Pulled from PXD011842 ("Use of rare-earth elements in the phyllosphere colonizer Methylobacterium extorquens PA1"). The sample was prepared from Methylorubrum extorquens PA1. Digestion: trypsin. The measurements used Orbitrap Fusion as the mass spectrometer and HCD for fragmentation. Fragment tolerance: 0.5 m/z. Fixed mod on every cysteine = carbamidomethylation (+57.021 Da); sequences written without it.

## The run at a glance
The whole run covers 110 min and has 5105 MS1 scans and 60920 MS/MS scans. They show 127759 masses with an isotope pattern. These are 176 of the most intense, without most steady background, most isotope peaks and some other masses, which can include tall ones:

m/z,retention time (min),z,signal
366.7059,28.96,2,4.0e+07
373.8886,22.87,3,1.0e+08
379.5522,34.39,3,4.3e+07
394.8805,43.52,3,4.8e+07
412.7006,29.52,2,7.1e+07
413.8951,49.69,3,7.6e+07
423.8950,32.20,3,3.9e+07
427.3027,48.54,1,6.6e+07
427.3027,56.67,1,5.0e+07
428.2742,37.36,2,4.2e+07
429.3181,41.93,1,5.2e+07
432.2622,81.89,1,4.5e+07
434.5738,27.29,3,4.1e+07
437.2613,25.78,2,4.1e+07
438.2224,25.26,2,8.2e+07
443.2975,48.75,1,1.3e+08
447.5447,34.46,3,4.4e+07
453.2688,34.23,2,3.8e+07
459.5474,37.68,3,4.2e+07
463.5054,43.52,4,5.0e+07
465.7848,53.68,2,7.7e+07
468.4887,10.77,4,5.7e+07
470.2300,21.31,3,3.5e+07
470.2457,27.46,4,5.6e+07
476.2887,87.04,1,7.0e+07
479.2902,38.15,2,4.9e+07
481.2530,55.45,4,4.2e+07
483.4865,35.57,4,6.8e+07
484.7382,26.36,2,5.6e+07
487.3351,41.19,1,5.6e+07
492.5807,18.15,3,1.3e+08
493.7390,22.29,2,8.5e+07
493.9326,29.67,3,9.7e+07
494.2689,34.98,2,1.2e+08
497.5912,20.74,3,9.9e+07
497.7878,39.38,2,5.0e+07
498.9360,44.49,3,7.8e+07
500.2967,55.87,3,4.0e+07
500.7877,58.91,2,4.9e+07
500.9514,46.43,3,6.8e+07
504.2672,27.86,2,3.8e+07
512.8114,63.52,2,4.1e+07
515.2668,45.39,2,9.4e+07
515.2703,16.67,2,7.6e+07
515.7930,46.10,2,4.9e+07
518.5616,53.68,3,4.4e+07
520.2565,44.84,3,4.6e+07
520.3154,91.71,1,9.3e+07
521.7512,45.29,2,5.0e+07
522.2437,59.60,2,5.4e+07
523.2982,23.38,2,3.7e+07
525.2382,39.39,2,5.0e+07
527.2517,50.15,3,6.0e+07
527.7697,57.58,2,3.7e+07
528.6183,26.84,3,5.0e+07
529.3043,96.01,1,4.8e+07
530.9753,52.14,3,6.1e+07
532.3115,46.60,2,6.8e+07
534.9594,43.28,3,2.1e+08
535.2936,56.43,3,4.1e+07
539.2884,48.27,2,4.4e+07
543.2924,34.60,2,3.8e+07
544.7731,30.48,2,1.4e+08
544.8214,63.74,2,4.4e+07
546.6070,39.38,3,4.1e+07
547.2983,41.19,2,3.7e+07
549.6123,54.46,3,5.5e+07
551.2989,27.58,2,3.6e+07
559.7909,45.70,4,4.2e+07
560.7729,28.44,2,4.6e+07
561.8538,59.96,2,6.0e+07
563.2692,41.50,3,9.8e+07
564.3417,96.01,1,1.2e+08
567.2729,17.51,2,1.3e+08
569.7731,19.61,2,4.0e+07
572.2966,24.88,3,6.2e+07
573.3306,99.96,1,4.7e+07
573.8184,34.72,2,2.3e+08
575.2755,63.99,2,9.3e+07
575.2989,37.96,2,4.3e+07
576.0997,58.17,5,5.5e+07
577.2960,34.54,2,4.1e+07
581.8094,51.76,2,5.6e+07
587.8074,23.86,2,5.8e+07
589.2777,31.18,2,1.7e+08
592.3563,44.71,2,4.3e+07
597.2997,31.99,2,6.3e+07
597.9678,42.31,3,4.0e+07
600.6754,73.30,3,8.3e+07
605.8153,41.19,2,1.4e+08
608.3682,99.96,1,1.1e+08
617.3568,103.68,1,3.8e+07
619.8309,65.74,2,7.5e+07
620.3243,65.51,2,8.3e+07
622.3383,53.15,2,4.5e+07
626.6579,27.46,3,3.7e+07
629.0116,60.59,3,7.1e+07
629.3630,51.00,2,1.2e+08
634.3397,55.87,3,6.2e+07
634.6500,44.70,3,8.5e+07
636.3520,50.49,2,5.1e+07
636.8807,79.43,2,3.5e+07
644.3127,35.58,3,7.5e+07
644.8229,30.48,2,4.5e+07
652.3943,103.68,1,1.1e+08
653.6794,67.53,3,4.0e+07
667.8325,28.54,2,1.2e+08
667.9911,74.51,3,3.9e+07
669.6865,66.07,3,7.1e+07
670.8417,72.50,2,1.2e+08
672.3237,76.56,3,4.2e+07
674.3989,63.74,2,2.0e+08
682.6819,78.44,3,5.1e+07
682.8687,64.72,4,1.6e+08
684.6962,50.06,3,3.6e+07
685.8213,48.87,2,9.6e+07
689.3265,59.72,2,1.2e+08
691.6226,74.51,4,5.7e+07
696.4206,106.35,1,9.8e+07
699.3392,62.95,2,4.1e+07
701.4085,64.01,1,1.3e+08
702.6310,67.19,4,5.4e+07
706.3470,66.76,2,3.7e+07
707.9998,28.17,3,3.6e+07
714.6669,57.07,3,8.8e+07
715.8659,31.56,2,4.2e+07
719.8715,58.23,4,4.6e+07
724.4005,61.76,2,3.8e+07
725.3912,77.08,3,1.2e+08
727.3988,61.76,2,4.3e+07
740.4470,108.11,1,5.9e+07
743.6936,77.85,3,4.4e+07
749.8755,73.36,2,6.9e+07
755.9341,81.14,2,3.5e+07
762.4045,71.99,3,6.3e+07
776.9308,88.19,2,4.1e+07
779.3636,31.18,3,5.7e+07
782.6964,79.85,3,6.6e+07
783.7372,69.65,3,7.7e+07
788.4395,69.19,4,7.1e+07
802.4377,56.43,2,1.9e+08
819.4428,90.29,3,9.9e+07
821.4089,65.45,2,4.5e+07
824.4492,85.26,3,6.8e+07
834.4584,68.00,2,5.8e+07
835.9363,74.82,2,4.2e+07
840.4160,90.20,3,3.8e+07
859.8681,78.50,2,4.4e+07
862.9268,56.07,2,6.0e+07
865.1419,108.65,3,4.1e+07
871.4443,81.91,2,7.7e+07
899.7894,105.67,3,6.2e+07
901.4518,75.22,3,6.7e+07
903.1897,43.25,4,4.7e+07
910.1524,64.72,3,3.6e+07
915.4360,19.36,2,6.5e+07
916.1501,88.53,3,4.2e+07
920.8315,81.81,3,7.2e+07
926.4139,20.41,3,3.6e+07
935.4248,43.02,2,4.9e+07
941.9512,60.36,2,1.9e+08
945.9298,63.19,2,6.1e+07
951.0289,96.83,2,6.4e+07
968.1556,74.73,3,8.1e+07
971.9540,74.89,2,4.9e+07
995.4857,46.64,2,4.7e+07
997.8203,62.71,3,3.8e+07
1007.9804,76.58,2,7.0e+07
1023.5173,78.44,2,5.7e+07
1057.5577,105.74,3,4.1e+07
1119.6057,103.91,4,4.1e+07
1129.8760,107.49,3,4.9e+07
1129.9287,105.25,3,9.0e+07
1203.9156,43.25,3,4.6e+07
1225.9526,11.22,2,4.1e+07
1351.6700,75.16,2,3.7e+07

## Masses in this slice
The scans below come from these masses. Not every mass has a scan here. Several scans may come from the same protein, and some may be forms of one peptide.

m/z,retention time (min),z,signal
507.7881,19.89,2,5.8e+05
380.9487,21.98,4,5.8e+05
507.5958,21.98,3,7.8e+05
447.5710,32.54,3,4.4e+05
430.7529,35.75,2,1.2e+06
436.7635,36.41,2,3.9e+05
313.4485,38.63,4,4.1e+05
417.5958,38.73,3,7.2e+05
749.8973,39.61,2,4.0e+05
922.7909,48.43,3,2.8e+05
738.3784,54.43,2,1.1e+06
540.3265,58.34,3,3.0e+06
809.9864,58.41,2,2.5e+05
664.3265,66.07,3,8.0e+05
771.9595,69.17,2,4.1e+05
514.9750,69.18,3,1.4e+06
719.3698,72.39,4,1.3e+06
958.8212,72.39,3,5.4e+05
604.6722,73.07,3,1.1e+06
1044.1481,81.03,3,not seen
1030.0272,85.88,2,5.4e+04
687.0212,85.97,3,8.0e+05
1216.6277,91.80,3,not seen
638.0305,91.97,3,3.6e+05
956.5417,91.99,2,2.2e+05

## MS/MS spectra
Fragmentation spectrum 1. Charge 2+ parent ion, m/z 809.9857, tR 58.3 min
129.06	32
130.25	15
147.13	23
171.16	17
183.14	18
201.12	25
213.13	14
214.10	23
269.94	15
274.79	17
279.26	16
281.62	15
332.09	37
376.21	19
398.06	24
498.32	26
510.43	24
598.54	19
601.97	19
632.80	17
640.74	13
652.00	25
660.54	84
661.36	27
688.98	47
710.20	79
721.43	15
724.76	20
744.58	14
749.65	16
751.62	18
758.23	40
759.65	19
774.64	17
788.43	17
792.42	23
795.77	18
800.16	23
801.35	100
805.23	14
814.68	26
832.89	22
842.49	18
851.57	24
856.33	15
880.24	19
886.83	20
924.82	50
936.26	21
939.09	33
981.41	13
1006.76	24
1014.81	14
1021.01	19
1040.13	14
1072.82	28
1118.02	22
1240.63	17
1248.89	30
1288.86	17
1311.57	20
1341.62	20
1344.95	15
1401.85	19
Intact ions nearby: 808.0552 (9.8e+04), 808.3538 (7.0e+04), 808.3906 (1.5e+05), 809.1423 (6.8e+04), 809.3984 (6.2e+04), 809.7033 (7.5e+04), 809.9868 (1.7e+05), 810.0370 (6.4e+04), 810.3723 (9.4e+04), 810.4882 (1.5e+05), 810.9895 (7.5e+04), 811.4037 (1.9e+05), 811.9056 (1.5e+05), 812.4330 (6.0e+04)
First choice: GLEAPARPVIAIVGGAK, probability 0.95
Protein: Phosphoglycerate kinase (pgk, A9W5A7, Methylorubrum extorquens)
Labelled peaks: 147.13: y1, 332.09: y4, 924.82: y10, 1248.89: y13, 660.54: y14^2, 171.16: b2, 792.42: b8, 1344.95: b14, 1401.85: b15, 129.06: y1-18, 201.12: y2-17, 801.35: precursor-18^2

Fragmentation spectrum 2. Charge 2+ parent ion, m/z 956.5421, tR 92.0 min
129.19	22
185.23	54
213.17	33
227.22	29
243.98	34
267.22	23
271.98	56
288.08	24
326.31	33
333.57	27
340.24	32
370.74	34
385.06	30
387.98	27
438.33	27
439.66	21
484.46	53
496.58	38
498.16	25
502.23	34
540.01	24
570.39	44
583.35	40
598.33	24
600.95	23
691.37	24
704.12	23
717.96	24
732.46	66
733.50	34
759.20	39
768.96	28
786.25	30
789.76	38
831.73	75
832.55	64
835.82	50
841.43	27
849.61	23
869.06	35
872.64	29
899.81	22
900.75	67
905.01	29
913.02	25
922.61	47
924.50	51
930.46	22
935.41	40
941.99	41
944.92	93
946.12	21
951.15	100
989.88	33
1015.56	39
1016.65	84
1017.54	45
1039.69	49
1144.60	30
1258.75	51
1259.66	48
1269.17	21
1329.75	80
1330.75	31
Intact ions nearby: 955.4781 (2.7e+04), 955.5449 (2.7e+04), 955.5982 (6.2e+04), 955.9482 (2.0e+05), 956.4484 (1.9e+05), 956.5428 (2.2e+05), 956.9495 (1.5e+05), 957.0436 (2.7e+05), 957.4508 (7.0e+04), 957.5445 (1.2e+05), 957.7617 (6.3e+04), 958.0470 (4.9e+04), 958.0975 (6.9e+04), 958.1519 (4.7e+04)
First choice: LVVGDVADQALVTETILR, probability 0.99
Protein: UDP-glucose 4-epimerase (galE, A0AAX3WCP4, Methylorubrum extorquens)
Labelled peaks: 288.08: y2, 502.23: y4, 732.46: y6, 831.73: y7, 1015.56: y9, 1258.75: y11, 1329.75: y12, 213.17: b2, 484.46: b5, 583.35: b6, 185.23: a2, 733.50: y6 iso1, 1259.66: y11 iso1, 1330.75: y12 iso1

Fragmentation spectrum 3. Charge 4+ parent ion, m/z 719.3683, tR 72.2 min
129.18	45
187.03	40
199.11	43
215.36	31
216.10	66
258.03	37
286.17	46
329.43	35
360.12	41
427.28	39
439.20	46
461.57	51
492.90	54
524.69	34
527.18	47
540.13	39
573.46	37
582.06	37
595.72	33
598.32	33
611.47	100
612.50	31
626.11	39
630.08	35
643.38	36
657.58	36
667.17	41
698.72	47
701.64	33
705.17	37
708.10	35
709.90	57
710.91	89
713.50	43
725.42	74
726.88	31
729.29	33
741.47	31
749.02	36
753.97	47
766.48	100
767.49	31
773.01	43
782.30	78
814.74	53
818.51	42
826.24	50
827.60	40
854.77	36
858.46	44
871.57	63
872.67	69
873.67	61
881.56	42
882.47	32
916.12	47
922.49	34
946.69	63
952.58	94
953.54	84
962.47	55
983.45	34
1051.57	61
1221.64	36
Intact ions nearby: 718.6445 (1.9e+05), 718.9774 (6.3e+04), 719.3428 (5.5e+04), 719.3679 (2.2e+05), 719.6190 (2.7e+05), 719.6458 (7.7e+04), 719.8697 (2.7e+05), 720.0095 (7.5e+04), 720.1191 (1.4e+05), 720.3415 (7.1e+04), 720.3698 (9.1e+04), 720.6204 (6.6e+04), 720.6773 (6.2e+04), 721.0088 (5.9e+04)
First choice: TIKDPDSNIEQAIDLGLVGEPEHVER, probability 0.90
Protein: Acetylglutamate kinase (argB, A0A1P8QUI4, Methylorubrum extorquens)
Labelled peaks: 766.48: y6, 952.58: y8, 1051.57: y9, 1221.64: y11, 725.42: y13^2, 782.30: y14^2, 881.56: y16^2, 215.36: b2, 871.57: b8, 492.90: b9^2, 713.50: b13^2, 827.60: b15^2, 962.47: b18^2, 767.49: y6 iso1

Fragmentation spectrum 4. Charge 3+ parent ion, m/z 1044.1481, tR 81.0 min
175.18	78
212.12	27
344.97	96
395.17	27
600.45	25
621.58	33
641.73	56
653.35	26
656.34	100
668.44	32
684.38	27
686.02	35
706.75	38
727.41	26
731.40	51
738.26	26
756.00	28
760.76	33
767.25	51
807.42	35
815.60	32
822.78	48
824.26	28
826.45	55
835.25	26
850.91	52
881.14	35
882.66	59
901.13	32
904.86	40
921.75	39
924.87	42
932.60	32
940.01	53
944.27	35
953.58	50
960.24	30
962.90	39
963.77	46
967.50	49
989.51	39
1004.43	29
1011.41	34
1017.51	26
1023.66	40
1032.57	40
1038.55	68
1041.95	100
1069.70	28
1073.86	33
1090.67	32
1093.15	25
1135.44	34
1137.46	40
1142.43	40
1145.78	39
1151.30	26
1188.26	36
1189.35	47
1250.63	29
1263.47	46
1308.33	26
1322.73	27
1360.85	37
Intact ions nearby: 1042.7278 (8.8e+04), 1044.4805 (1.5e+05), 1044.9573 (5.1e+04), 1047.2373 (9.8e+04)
First choice: unidentified

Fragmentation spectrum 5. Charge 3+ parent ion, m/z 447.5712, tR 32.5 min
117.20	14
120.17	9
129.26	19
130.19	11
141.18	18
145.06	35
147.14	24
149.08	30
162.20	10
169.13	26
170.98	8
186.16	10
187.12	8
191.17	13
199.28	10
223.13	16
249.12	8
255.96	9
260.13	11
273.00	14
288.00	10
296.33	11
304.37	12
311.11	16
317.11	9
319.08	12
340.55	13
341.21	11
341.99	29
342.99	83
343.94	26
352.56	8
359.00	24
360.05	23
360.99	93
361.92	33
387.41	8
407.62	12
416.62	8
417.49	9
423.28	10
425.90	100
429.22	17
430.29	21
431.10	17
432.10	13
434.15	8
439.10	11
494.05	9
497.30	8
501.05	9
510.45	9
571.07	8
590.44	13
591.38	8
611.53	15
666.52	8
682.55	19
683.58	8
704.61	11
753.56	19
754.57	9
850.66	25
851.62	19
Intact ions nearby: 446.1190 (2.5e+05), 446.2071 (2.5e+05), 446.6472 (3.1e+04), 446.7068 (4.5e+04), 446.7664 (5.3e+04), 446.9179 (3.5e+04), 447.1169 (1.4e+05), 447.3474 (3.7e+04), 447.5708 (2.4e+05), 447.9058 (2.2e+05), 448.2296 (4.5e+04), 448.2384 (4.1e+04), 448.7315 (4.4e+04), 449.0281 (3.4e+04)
First choice: SGQSMPAATHLIK, probability 0.99
Protein: UDP-glucose 4-epimerase (galE, A0AAX3WCP4, Methylorubrum extorquens)
Labelled peaks: 147.14: y1, 260.13: y2, 510.45: y4, 611.53: y5, 682.55: y6, 341.99: y6^2, 753.56: y7, 850.66: y8, 425.90: y8^2, 145.06: b2, 117.20: a2, 683.58: y6 iso1, 754.57: y7 iso1

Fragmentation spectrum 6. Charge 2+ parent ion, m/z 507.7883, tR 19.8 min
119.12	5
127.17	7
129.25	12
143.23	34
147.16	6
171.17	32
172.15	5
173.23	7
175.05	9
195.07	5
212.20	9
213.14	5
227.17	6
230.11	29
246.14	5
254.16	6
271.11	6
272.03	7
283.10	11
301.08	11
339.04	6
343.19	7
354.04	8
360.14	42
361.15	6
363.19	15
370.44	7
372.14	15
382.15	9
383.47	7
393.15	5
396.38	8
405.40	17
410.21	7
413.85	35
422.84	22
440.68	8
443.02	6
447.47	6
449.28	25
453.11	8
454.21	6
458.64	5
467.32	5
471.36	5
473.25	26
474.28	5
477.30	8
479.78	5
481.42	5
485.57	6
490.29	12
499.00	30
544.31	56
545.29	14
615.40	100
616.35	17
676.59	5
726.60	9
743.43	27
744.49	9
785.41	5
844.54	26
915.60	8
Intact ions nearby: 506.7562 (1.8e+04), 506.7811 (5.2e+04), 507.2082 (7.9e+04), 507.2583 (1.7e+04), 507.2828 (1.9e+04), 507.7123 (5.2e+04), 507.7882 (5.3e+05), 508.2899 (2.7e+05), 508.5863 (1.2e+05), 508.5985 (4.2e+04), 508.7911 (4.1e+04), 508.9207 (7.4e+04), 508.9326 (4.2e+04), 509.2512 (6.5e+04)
First choice: VATQAALGQR, probability 0.99
Protein: UDP-glucose 4-epimerase (galE, A0AAX3WCP4, Methylorubrum extorquens)
Labelled peaks: 175.05: y1, 360.14: y3, 473.25: y4, 544.31: y5, 615.40: y6, 743.43: y7, 844.54: y8, 422.84: y8^2, 915.60: y9, 171.17: b2, 471.36: b5, 343.19: y3-17, 413.85: y8-18^2, 449.28: y9-18^2, 254.16: b3-18, 382.15: b4-18, 143.23: a2, 372.14: a4 or y7^2, 499.00: precursor-18^2, 361.15: y3 iso1, 474.28: y4 iso1, 545.29: y5 iso1, 616.35: y6 iso1, 744.49: y7 iso1

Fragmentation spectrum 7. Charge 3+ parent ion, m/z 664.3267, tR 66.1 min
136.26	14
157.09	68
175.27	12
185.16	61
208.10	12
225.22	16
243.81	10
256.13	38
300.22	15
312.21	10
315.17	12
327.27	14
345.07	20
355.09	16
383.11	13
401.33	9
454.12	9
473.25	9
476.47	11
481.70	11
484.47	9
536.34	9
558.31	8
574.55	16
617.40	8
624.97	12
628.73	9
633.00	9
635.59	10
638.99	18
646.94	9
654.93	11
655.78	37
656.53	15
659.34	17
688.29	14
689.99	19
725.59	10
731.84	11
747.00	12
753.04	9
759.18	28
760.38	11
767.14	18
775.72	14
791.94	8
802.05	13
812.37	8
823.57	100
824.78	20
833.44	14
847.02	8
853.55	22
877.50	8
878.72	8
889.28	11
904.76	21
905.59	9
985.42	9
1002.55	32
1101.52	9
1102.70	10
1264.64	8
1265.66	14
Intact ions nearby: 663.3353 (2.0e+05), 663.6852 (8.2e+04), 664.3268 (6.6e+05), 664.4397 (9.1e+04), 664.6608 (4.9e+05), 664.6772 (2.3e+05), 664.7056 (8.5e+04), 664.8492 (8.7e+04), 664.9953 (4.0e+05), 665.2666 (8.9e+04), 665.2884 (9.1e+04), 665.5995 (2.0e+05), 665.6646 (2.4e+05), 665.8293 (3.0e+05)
First choice: ALAAN[Deamidated]GDIYVNEAFSAAHR, probability 0.85
Protein: Phosphoglycerate kinase (pgk, A9W5A7, Methylorubrum extorquens)
Labelled peaks: 175.27: y1, 312.21: y2, 383.11: y3, 454.12: y4, 688.29: y6, 1002.55: y9, 1101.52: y10, 1264.64: y11, 633.00: y11^2, 747.00: y13^2, 775.72: y14^2, 185.16: b2, 256.13: b3, 327.27: b4, 157.09: a2 or y1-18, 136.26: immonium Y

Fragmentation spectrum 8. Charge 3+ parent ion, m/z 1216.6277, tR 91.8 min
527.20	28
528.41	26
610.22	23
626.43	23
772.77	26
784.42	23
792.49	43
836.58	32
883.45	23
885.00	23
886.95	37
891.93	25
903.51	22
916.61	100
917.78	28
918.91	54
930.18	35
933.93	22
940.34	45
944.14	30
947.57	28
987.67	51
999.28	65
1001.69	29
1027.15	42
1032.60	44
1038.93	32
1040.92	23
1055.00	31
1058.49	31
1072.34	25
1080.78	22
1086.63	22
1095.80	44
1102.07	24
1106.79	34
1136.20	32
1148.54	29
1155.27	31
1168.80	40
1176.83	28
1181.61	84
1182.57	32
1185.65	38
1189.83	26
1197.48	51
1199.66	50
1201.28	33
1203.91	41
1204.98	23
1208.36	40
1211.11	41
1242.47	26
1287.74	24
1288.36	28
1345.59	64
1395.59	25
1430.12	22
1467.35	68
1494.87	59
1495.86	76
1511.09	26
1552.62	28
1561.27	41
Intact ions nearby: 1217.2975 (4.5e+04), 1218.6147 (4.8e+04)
First choice: PETAQTSGSVVQTGGVAFAN[Deamidated]HLPLALIAGPCQLEGR, probability 0.35 / PETAQTSGSVVQTGGVAFANHLPLALIAGPCQLEGR selected as M+1, probability 0.25 / PETAQTSGSVVQ[Deamidated]TGGVAFANHLPLALIAGPCQLEGR, probability 0.15
Protein: 2-dehydro-3-deoxyphosphooctonate aldolase (kdsA, A0A2N9AR32, Methylorubrum extorquens), if the peptide is right
Labelled peaks (top candidate): 916.61: y8, 987.67: y9, 1494.87: y14, 1181.61: y23^2, 1467.35: y29^2, 1511.09: y30^2, 1561.27: y31^2, 527.20: b5, 1185.65: b12, 1395.59: y27^2 or b29^2, 1211.11: precursor-18^3, 917.78: y8 iso1

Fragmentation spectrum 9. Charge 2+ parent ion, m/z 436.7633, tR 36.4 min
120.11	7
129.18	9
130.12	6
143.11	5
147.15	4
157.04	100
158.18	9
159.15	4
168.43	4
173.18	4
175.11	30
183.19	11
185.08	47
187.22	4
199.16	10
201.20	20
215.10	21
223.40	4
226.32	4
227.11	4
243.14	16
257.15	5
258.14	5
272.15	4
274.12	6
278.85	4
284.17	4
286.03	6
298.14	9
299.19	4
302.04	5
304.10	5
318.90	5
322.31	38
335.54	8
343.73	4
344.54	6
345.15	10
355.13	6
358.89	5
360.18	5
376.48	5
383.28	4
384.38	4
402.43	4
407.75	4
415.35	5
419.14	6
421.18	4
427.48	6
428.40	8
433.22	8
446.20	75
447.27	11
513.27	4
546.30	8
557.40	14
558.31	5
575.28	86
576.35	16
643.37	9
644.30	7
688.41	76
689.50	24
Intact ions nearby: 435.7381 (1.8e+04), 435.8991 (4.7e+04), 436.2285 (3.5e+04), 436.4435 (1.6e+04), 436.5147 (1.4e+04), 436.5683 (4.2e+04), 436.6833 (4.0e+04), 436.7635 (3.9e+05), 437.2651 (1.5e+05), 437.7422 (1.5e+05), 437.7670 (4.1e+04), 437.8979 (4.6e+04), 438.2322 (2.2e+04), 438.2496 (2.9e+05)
First choice: ALIETAVR, probability 0.99
Protein: UDP-glucose 4-epimerase (galE, A0AAX3WCP4, Methylorubrum extorquens)
Labelled peaks: 175.11: y1, 274.12: y2, 345.15: y3, 446.20: y4, 575.28: y5, 688.41: y6, 185.08: b2, 298.14: b3, 257.15: y2-17, 157.04: a2, 447.27: y4 iso1, 576.35: y5 iso1, 689.50: y6 iso1

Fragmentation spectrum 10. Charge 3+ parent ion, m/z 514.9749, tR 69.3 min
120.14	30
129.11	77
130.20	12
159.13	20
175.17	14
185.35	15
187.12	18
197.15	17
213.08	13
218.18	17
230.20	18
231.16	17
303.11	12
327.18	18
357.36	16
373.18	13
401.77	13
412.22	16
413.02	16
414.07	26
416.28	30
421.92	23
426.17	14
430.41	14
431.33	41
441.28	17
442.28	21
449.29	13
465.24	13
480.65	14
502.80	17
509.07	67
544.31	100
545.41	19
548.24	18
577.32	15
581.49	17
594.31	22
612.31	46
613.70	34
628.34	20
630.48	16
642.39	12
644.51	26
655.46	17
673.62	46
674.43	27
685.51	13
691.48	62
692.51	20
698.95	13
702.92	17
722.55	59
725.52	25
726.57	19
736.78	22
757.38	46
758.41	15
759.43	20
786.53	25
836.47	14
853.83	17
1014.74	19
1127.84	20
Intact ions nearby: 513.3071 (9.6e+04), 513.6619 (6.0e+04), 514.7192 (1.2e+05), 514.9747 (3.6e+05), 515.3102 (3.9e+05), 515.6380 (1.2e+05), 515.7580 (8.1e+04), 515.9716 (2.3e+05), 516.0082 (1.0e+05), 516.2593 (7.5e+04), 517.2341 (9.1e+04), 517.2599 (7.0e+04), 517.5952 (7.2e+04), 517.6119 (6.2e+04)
First choice: VSTKIDLLENLVAK, probability 0.99
Protein: Phosphoglycerate kinase (pgk, A9W5A7, Methylorubrum extorquens)
Labelled peaks: 218.18: y2, 430.41: y4, 544.31: y5, 673.62: y6, 786.53: y7, 1014.74: y9, 1127.84: y10, 628.34: y11^2, 722.55: y13^2, 187.12: b2, 416.28: b4, 644.51: b6, 757.38: b7, 613.70: b11^2, 698.95: b13^2, 129.11: y1-18, 159.13: a2 or y3^2, 509.07: precursor-18^3, 545.41: y5 iso1, 758.41: b7 iso1

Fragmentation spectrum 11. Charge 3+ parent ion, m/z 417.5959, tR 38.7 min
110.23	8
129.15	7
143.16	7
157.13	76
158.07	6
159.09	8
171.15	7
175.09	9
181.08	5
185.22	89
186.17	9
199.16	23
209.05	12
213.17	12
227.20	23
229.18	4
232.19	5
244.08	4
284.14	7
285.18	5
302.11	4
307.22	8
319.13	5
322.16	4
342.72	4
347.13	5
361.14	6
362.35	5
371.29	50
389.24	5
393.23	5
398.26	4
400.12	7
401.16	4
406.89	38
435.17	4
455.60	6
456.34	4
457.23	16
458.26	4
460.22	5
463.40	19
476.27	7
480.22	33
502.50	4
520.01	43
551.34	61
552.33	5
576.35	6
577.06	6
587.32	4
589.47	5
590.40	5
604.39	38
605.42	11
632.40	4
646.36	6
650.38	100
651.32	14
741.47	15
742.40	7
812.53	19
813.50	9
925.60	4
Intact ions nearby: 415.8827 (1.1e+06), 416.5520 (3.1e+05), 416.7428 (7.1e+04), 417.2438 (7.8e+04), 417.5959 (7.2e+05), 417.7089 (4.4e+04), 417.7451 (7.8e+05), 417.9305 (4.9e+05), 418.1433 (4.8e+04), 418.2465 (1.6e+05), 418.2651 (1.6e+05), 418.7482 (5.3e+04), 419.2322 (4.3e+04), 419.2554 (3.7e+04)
First choice: VILLAHFGRPK, probability 0.99
Protein: Phosphoglycerate kinase (pgk, A9W5A7, Methylorubrum extorquens)
Labelled peaks: 457.23: y4, 229.18: y4^2, 604.39: y5, 741.47: y6, 371.29: y6^2, 812.53: y7, 406.89: y7^2, 925.60: y8, 463.40: y8^2, 520.01: y9^2, 576.35: y10^2, 213.17: b2, 129.15: y1-18, 227.20: y2-17, 587.32: y5-17, 185.22: a2, 110.23: immonium H, 458.26: y4 iso1, 605.42: y5 iso1, 742.40: y6 iso1, 813.50: y7 iso1

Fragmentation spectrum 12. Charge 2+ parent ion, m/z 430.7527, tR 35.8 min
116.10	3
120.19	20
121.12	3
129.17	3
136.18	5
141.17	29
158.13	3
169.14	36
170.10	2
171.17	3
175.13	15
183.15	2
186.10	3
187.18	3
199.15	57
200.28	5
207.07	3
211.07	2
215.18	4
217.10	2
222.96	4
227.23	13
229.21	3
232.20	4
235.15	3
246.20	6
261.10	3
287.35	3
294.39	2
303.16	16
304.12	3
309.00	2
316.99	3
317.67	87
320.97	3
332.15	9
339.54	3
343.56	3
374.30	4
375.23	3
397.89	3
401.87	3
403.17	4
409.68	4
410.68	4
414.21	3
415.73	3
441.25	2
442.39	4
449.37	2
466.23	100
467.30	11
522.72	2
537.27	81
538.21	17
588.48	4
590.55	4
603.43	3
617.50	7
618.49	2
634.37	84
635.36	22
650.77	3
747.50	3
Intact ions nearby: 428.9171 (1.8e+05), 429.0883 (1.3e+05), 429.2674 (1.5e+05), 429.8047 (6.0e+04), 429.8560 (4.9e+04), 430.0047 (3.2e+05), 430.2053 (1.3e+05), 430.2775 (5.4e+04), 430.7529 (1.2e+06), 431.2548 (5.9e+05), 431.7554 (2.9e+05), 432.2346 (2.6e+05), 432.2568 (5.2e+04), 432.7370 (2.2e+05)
First choice: LLPAYAGR, probability 0.99
Protein: Phosphoglycerate kinase (pgk, A9W5A7, Methylorubrum extorquens)
Labelled peaks: 175.13: y1, 232.20: y2, 303.16: y3, 466.23: y4, 537.27: y5, 634.37: y6, 317.67: y6^2, 747.50: y7, 227.23: b2, 158.13: y1-17, 199.15: a2, 467.30: y4 iso1, 538.21: y5 iso1, 635.36: y6 iso1

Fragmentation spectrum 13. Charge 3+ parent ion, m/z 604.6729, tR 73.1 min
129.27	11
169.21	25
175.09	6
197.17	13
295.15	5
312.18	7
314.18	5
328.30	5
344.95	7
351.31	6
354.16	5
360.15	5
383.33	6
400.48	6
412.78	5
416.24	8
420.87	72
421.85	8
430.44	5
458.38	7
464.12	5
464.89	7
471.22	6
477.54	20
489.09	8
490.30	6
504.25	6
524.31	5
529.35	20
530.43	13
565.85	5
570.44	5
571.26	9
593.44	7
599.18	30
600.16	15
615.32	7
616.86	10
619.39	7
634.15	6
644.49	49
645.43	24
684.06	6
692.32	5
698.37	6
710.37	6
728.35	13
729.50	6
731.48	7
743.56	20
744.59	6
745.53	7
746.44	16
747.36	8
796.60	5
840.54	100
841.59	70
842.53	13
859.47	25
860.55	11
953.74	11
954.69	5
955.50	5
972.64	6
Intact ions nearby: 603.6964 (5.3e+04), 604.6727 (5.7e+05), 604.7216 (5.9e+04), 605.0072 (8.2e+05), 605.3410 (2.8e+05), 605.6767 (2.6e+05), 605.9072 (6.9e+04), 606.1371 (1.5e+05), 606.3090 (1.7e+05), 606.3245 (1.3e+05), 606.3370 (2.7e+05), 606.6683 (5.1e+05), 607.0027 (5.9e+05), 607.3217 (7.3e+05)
First choice: EKNCTIILPVDALVAR, probability 0.99
Protein: Phosphoglycerate kinase (pgk, A9W5A7, Methylorubrum extorquens)
Labelled peaks: 458.38: y4, 529.35: y5, 644.49: y6, 743.56: y7, 840.54: y8, 420.87: y8^2, 953.74: y9, 477.54: y9^2, 746.44: b6, 859.47: b7, 430.44: b7^2, 972.64: b8, 328.30: y3-17, 615.32: b5-18, 728.35: b6-18, 645.43: y6 iso1, 729.50: b6-18 iso1, 744.59: y7 iso1, 747.36: b6 iso1, 841.59: y8 iso1, 860.55: b7 iso1

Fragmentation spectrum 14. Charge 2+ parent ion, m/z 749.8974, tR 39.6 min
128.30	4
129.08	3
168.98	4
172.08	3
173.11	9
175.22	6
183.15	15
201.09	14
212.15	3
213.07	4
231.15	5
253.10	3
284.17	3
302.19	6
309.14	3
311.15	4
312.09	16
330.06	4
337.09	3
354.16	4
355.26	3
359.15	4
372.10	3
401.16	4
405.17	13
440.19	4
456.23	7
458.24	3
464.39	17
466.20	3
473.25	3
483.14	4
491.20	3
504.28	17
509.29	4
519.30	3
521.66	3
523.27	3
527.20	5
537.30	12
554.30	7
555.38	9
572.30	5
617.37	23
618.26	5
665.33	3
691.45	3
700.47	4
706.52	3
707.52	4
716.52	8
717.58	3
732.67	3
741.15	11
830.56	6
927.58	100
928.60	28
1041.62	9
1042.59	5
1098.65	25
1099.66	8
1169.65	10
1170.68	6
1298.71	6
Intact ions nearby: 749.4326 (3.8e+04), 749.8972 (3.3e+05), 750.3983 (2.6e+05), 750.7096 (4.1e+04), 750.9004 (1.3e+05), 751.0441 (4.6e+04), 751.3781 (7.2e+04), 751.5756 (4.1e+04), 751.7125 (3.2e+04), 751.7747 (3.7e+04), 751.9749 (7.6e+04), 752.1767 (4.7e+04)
First choice: VTEAGNPNVIVTER, probability 0.99
Protein: 2-dehydro-3-deoxyphosphooctonate aldolase (kdsA, A0A2N9AR32, Methylorubrum extorquens)
Labelled peaks: 175.22: y1, 405.17: y3, 504.28: y4, 617.37: y5, 716.52: y6, 830.56: y7, 927.58: y8, 464.39: y8^2, 1041.62: y9, 1098.65: y10, 1169.65: y11, 1298.71: y12, 700.47: y13^2, 201.09: b2, 330.06: b3, 401.16: b4, 458.24: b5, 572.30: b6, 183.15: b2-18, 312.09: b3-18, 440.19: b5-18, 554.30: b6-18, 555.38: b6-17, 173.11: a2, 302.19: a3, 741.15: precursor-18^2, 618.26: y5 iso1, 717.58: y6 iso1, 928.60: y8 iso1, 1042.59: y9 iso1, 1099.66: y10 iso1, 1170.68: y11 iso1

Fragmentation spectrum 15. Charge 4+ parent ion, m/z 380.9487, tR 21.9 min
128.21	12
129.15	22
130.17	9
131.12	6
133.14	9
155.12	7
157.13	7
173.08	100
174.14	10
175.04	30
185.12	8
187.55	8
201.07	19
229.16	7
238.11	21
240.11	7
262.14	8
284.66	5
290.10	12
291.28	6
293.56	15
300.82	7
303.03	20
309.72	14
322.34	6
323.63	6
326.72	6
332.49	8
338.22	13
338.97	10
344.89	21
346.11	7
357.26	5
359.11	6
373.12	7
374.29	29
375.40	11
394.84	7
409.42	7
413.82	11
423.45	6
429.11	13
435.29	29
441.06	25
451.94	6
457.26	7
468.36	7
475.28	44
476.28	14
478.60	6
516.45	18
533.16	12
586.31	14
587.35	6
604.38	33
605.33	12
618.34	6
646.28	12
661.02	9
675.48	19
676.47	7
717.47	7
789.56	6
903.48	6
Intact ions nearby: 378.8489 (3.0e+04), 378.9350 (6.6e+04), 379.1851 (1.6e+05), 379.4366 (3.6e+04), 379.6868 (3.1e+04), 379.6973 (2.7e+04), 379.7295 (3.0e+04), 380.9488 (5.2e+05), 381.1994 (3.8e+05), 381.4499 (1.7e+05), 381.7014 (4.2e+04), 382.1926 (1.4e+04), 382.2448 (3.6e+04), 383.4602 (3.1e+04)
First choice: SLCEKDLAETAKR, probability 0.99
Protein: Phosphoglycerate kinase (pgk, A9W5A7, Methylorubrum extorquens)
Labelled peaks: 175.04: y1, 374.29: y3, 475.28: y4, 238.11: y4^2, 604.38: y5, 675.48: y6, 338.22: y6^2, 394.84: y7^2, 903.48: y8, 516.45: y9^2, 344.89: y9^3, 661.02: y11^2, 441.06: y11^3, 717.47: y12^2, 201.07: b2, 618.34: b5, 309.72: b5^2, 157.13: y1-18, 357.26: y3-17, 457.26: y4-18, 586.31: y5-18, 173.08: a2, 303.03: y2 or y5^2, 375.40: y3 iso1, 476.28: y4 iso1, 605.33: y5 iso1, 676.47: y6 iso1

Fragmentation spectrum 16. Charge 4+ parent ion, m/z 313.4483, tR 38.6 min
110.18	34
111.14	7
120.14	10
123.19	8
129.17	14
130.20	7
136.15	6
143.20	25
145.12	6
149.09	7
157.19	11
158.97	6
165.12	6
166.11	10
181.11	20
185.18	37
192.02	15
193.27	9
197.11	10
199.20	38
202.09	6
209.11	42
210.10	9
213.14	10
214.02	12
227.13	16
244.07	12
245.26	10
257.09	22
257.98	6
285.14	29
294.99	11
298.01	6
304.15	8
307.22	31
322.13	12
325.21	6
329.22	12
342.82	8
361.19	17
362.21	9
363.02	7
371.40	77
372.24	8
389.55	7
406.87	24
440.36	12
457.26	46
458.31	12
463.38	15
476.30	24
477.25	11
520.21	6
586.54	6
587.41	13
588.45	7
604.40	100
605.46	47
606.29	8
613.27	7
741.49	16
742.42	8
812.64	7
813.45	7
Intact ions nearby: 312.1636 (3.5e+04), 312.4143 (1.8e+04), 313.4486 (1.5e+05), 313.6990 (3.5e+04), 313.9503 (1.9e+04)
The same neutral mass as scan 11, in a different charge state and at about the same time. Shared peaks include scan 11's b2, y4, y5, y6, y6^2, y7, y7^2 and y8^2.
First choice: VILLAHFGRPK, probability 0.99
Protein: Phosphoglycerate kinase (pgk, A9W5A7, Methylorubrum extorquens)
Labelled peaks: 244.07: y2, 457.26: y4, 604.40: y5, 741.49: y6, 371.40: y6^2, 812.64: y7, 406.87: y7^2, 463.38: y8^2, 213.14: b2, 129.17: y1-18, 227.13: y2-17, 440.36: y4-17, 185.18: a2, 110.18: immonium H, 120.14: immonium F, 458.31: y4 iso1, 605.46: y5 iso1, 742.42: y6 iso1

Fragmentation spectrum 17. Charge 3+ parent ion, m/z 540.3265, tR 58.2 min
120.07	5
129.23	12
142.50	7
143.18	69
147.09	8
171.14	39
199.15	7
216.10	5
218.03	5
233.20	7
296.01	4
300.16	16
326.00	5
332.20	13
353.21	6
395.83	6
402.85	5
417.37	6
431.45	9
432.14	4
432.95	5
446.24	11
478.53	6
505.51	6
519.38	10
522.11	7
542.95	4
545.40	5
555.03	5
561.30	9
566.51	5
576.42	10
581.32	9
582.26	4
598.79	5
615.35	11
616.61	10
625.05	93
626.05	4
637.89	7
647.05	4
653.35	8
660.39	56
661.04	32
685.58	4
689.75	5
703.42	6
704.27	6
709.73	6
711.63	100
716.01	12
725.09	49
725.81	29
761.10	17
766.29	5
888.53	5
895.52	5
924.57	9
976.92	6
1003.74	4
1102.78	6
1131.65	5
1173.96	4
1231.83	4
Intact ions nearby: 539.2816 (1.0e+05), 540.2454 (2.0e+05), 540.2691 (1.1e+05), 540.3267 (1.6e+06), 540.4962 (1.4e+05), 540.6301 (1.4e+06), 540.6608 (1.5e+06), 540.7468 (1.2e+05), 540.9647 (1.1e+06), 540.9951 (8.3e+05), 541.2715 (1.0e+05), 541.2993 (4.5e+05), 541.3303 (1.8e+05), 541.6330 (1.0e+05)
The same neutral mass as scan 1, at another charge and at about the same time. Shared peaks include scan 1's b2, y1, y4, y10 and y14^2.
First choice: GLEAPARPVIAIVGGAK, probability 0.99
Protein: Phosphoglycerate kinase (pgk, A9W5A7, Methylorubrum extorquens)
Labelled peaks: 147.09: y1, 218.03: y2, 332.20: y4, 431.45: y5, 216.10: y5^2, 615.35: y7, 924.57: y10, 576.42: y12^2, 625.05: y13^2, 660.39: y14^2, 725.09: y15^2, 171.14: b2, 300.16: b3, 446.24: b9^2, 616.61: y13-17^2, 716.01: y15-18^2, 353.21: b4-18, 143.18: a2, 129.23: y1-18 or y3-18^2

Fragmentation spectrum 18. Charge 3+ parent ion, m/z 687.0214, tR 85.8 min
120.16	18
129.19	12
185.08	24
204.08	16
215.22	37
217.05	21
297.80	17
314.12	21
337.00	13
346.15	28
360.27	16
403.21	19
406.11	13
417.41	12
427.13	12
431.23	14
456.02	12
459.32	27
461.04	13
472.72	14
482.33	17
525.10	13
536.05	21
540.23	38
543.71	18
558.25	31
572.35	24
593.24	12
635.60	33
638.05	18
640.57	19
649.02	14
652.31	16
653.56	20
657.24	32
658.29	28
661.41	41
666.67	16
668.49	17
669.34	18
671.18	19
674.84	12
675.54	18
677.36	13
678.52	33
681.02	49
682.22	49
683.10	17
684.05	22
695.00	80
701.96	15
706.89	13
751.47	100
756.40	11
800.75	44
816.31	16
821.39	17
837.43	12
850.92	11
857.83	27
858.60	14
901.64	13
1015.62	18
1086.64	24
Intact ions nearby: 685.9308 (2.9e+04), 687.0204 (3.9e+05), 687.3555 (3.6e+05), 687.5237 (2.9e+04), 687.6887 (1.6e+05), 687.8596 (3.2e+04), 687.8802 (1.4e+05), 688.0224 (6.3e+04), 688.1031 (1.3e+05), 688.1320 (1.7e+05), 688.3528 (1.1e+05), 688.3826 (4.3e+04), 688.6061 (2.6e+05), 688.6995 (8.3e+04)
First choice: VDMLVIGGGMANTFLHAQGK, probability 0.99
Protein: Phosphoglycerate kinase (pgk, A9W5A7, Methylorubrum extorquens)
Labelled peaks: 204.08: y2, 403.21: y4, 540.23: y5, 653.56: y6, 901.64: y8, 1015.62: y9, 1086.64: y10, 543.71: y10^2, 638.05: y12^2, 666.67: y13^2, 695.00: y14^2, 751.47: y15^2, 857.83: y17^2, 572.35: y17^3, 215.22: b2, 346.15: b3, 459.32: b4, 558.25: b5, 129.19: y1-18, 800.75: y7 or y16^2, 681.02: precursor-18^3, 120.16: immonium F

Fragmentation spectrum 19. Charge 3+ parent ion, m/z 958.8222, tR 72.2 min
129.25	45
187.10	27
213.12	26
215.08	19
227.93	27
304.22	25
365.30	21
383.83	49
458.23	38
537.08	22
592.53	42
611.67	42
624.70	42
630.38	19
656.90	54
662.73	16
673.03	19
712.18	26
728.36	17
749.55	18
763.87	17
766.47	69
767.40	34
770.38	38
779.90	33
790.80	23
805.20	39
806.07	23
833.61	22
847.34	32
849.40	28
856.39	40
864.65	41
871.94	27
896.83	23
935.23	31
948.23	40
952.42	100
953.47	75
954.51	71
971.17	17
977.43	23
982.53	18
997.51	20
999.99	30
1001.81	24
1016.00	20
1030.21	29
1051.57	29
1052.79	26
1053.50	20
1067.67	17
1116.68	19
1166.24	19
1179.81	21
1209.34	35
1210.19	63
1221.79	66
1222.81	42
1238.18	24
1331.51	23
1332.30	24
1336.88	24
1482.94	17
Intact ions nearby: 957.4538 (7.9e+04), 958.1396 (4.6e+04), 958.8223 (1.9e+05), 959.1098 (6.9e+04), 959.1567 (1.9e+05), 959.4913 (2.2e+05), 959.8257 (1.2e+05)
Same neutral mass as scan 3, in a different charge state and at about the same time. Recurring here: scan 3's b2, y6, y8, y9 and y11.
First choice: TIKDPDSNIEQAIDLGLVGEPEHVER, probability 0.90
Protein: Acetylglutamate kinase (argB, A0A1P8QUI4, Methylorubrum extorquens)
Labelled peaks: 304.22: y2, 766.47: y6, 383.83: y6^2, 952.42: y8, 1051.57: y9, 1221.79: y11, 611.67: y11^2, 1209.34: y22^2, 215.08: b2, 458.23: b4, 656.90: b12^2, 856.39: b16^2, 187.10: a2, 767.40: y6 iso1, 953.47: y8 iso1, 1222.81: y11 iso1

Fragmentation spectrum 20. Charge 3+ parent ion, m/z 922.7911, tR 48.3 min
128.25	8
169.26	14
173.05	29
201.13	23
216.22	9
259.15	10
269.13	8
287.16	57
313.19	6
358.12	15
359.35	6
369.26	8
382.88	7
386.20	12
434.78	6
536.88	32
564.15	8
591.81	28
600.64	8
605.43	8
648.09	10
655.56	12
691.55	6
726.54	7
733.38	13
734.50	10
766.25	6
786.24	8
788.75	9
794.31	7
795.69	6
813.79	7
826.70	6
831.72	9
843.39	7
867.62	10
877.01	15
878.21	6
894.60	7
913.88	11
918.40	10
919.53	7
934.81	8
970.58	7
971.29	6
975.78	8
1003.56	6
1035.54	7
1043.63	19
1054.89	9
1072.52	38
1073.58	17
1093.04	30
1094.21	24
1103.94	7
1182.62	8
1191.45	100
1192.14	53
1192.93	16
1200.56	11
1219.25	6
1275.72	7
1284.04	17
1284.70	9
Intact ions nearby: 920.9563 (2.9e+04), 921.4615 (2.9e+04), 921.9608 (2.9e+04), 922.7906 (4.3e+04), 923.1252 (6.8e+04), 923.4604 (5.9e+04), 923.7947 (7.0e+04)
First choice: VTGGAPVVFDATHSVQQPGGQGATSGGQR, probability 0.90
Protein: 2-dehydro-3-deoxyphosphooctonate aldolase (kdsA, A0A2N9AR32, Methylorubrum extorquens)
Labelled peaks: 605.43: y6, 733.38: y8, 918.40: y10, 1072.52: y12, 536.88: y12^2, 1200.56: y13, 877.01: y18^2, 1043.63: y21^2, 1093.04: y22^2, 1191.45: y24^2, 1284.04: y27^2, 201.13: b2, 386.20: b5, 843.39: y9-18, 173.05: a2, 287.16: a4, 919.53: y10 iso1, 1073.58: y12 iso1

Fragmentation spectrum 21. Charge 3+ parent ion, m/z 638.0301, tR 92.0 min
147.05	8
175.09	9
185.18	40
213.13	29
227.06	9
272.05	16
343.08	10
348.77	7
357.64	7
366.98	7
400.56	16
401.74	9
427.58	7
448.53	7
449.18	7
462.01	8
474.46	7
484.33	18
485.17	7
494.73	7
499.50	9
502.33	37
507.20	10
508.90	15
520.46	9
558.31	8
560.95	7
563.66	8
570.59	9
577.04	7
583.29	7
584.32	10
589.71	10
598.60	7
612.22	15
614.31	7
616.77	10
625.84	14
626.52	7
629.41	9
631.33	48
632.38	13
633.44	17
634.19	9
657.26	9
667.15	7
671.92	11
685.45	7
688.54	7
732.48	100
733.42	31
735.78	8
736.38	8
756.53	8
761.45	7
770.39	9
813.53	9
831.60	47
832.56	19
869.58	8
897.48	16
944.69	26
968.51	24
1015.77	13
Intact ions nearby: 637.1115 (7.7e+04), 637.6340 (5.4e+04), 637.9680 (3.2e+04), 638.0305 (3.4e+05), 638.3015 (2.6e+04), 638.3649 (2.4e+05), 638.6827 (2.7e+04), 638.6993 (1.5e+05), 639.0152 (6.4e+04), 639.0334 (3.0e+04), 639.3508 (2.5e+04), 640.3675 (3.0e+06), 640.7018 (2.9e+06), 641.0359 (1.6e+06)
Same neutral mass as scan 2, at another charge and at about the same time. The peaks in common include that scan's b2, b5, b6, y4, y6, y7 and y9.
First choice: LVVGDVADQALVTETILR, probability 0.99
Protein: UDP-glucose 4-epimerase (galE, A0AAX3WCP4, Methylorubrum extorquens)
Labelled peaks: 175.09: y1, 502.33: y4, 631.33: y5, 732.48: y6, 366.98: y6^2, 831.60: y7, 944.69: y8, 1015.77: y9, 213.13: b2, 484.33: b5, 583.29: b6, 897.48: b9, 449.18: b9^2, 968.51: b10, 756.53: b15^2, 869.58: b17^2, 614.31: y5-17, 499.50: y9-18^2, 185.18: a2, 485.17: b5 iso1, 632.38: y5 iso1, 733.42: y6 iso1, 832.56: y7 iso1

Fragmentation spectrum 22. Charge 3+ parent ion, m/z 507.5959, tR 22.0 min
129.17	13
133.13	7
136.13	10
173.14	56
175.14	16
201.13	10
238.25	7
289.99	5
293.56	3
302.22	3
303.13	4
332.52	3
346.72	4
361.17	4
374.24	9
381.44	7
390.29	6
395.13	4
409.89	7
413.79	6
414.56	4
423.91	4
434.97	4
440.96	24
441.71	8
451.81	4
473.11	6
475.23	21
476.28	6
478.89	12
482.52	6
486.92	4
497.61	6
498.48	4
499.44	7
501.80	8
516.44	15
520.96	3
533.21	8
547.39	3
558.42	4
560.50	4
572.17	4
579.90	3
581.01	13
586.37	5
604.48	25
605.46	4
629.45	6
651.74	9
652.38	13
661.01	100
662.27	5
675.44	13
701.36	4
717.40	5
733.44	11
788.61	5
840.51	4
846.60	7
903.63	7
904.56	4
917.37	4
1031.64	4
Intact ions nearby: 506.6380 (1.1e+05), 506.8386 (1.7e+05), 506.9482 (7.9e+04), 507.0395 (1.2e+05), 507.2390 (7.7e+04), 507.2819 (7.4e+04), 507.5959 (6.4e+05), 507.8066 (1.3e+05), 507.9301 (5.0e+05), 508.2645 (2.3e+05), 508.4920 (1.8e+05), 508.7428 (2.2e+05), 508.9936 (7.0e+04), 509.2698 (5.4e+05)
Same neutral mass as scan 15, in a different charge state and at about the same time. Shared peaks include that scan's y4, y5, y6, y8, y9^2, y11^2, y11^3 and y12^2.
First choice: SLCEKDLAETAKR, probability 0.99
Protein: Phosphoglycerate kinase (pgk, A9W5A7, Methylorubrum extorquens)
Labelled peaks: 175.14: y1, 374.24: y3, 475.23: y4, 604.48: y5, 675.44: y6, 788.61: y7, 903.63: y8, 1031.64: y9, 516.44: y9^2, 581.01: y10^2, 661.01: y11^2, 440.96: y11^3, 717.40: y12^2, 478.89: y12^3, 201.13: b2, 361.17: b3, 733.44: b6, 846.60: b7, 423.91: b7^2, 917.37: b8, 586.37: y5-18, 173.14: a2, 476.28: y4 iso1, 605.46: y5 iso1, 904.56: y8 iso1

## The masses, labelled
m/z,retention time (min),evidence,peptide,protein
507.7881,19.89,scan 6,VATQAALGQR,galE
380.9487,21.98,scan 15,SLCEKDLAETAKR,pgk
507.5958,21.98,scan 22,SLCEKDLAETAKR,pgk
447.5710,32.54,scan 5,SGQSMPAATHLIK,galE
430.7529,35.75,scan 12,LLPAYAGR,pgk
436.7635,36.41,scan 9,ALIETAVR,galE
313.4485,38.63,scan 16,VILLAHFGRPK,pgk
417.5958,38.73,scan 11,VILLAHFGRPK,pgk
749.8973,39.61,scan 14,VTEAGNPNVIVTER,kdsA
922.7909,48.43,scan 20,VTGGAPVVFDATHSVQQPGGQGATSGGQR,kdsA
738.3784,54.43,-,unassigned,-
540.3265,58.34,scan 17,GLEAPARPVIAIVGGAK,pgk
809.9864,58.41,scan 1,GLEAPARPVIAIVGGAK,pgk
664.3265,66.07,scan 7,ALAAN[Deamidated]GDIYVNEAFSAAHR,pgk
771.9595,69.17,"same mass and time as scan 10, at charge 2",VSTKIDLLENLVAK,pgk
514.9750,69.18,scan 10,VSTKIDLLENLVAK,pgk
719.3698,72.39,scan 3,TIKDPDSNIEQAIDLGLVGEPEHVER,argB
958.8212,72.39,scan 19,TIKDPDSNIEQAIDLGLVGEPEHVER,argB
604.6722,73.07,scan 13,EKNCTIILPVDALVAR,pgk
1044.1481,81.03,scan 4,unassigned,-
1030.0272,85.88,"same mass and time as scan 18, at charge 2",VDMLVIGGGMANTFLHAQGK,pgk
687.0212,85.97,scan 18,VDMLVIGGGMANTFLHAQGK,pgk
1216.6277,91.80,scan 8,PETAQTSGSVVQTGGVAFAN[Deamidated]HLPLALIAGPCQLEGR (only a guess),"kdsA, if the peptide is right"
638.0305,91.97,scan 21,LVVGDVADQALVTETILR,galE
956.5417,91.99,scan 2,LVVGDVADQALVTETILR,galE

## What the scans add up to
- Scans 1, 7, 10, 11, 12, 13, 15, 16, 17, 18 and 22: 8 peptides of Phosphoglycerate kinase (pgk, A9W5A7, Methylorubrum extorquens). These scans cover residues 56-66, 135-153, 164-171, 183-233, 238-250 and 257-272 of its 400 residues.
- Scans 2, 5, 6, 9 and 21: 4 peptides of UDP-glucose 4-epimerase (galE, A0AAX3WCP4, Methylorubrum extorquens). These scans cover residues 48-65, 100-107 and 181-203 of its 330 residues.
- Scans 14 and 20: 2 peptides of 2-dehydro-3-deoxyphosphooctonate aldolase (kdsA, A0A2N9AR32, Methylorubrum extorquens). These scans cover residues 161-174 and 196-224 of its 312 residues. Scan 8 may belong here too.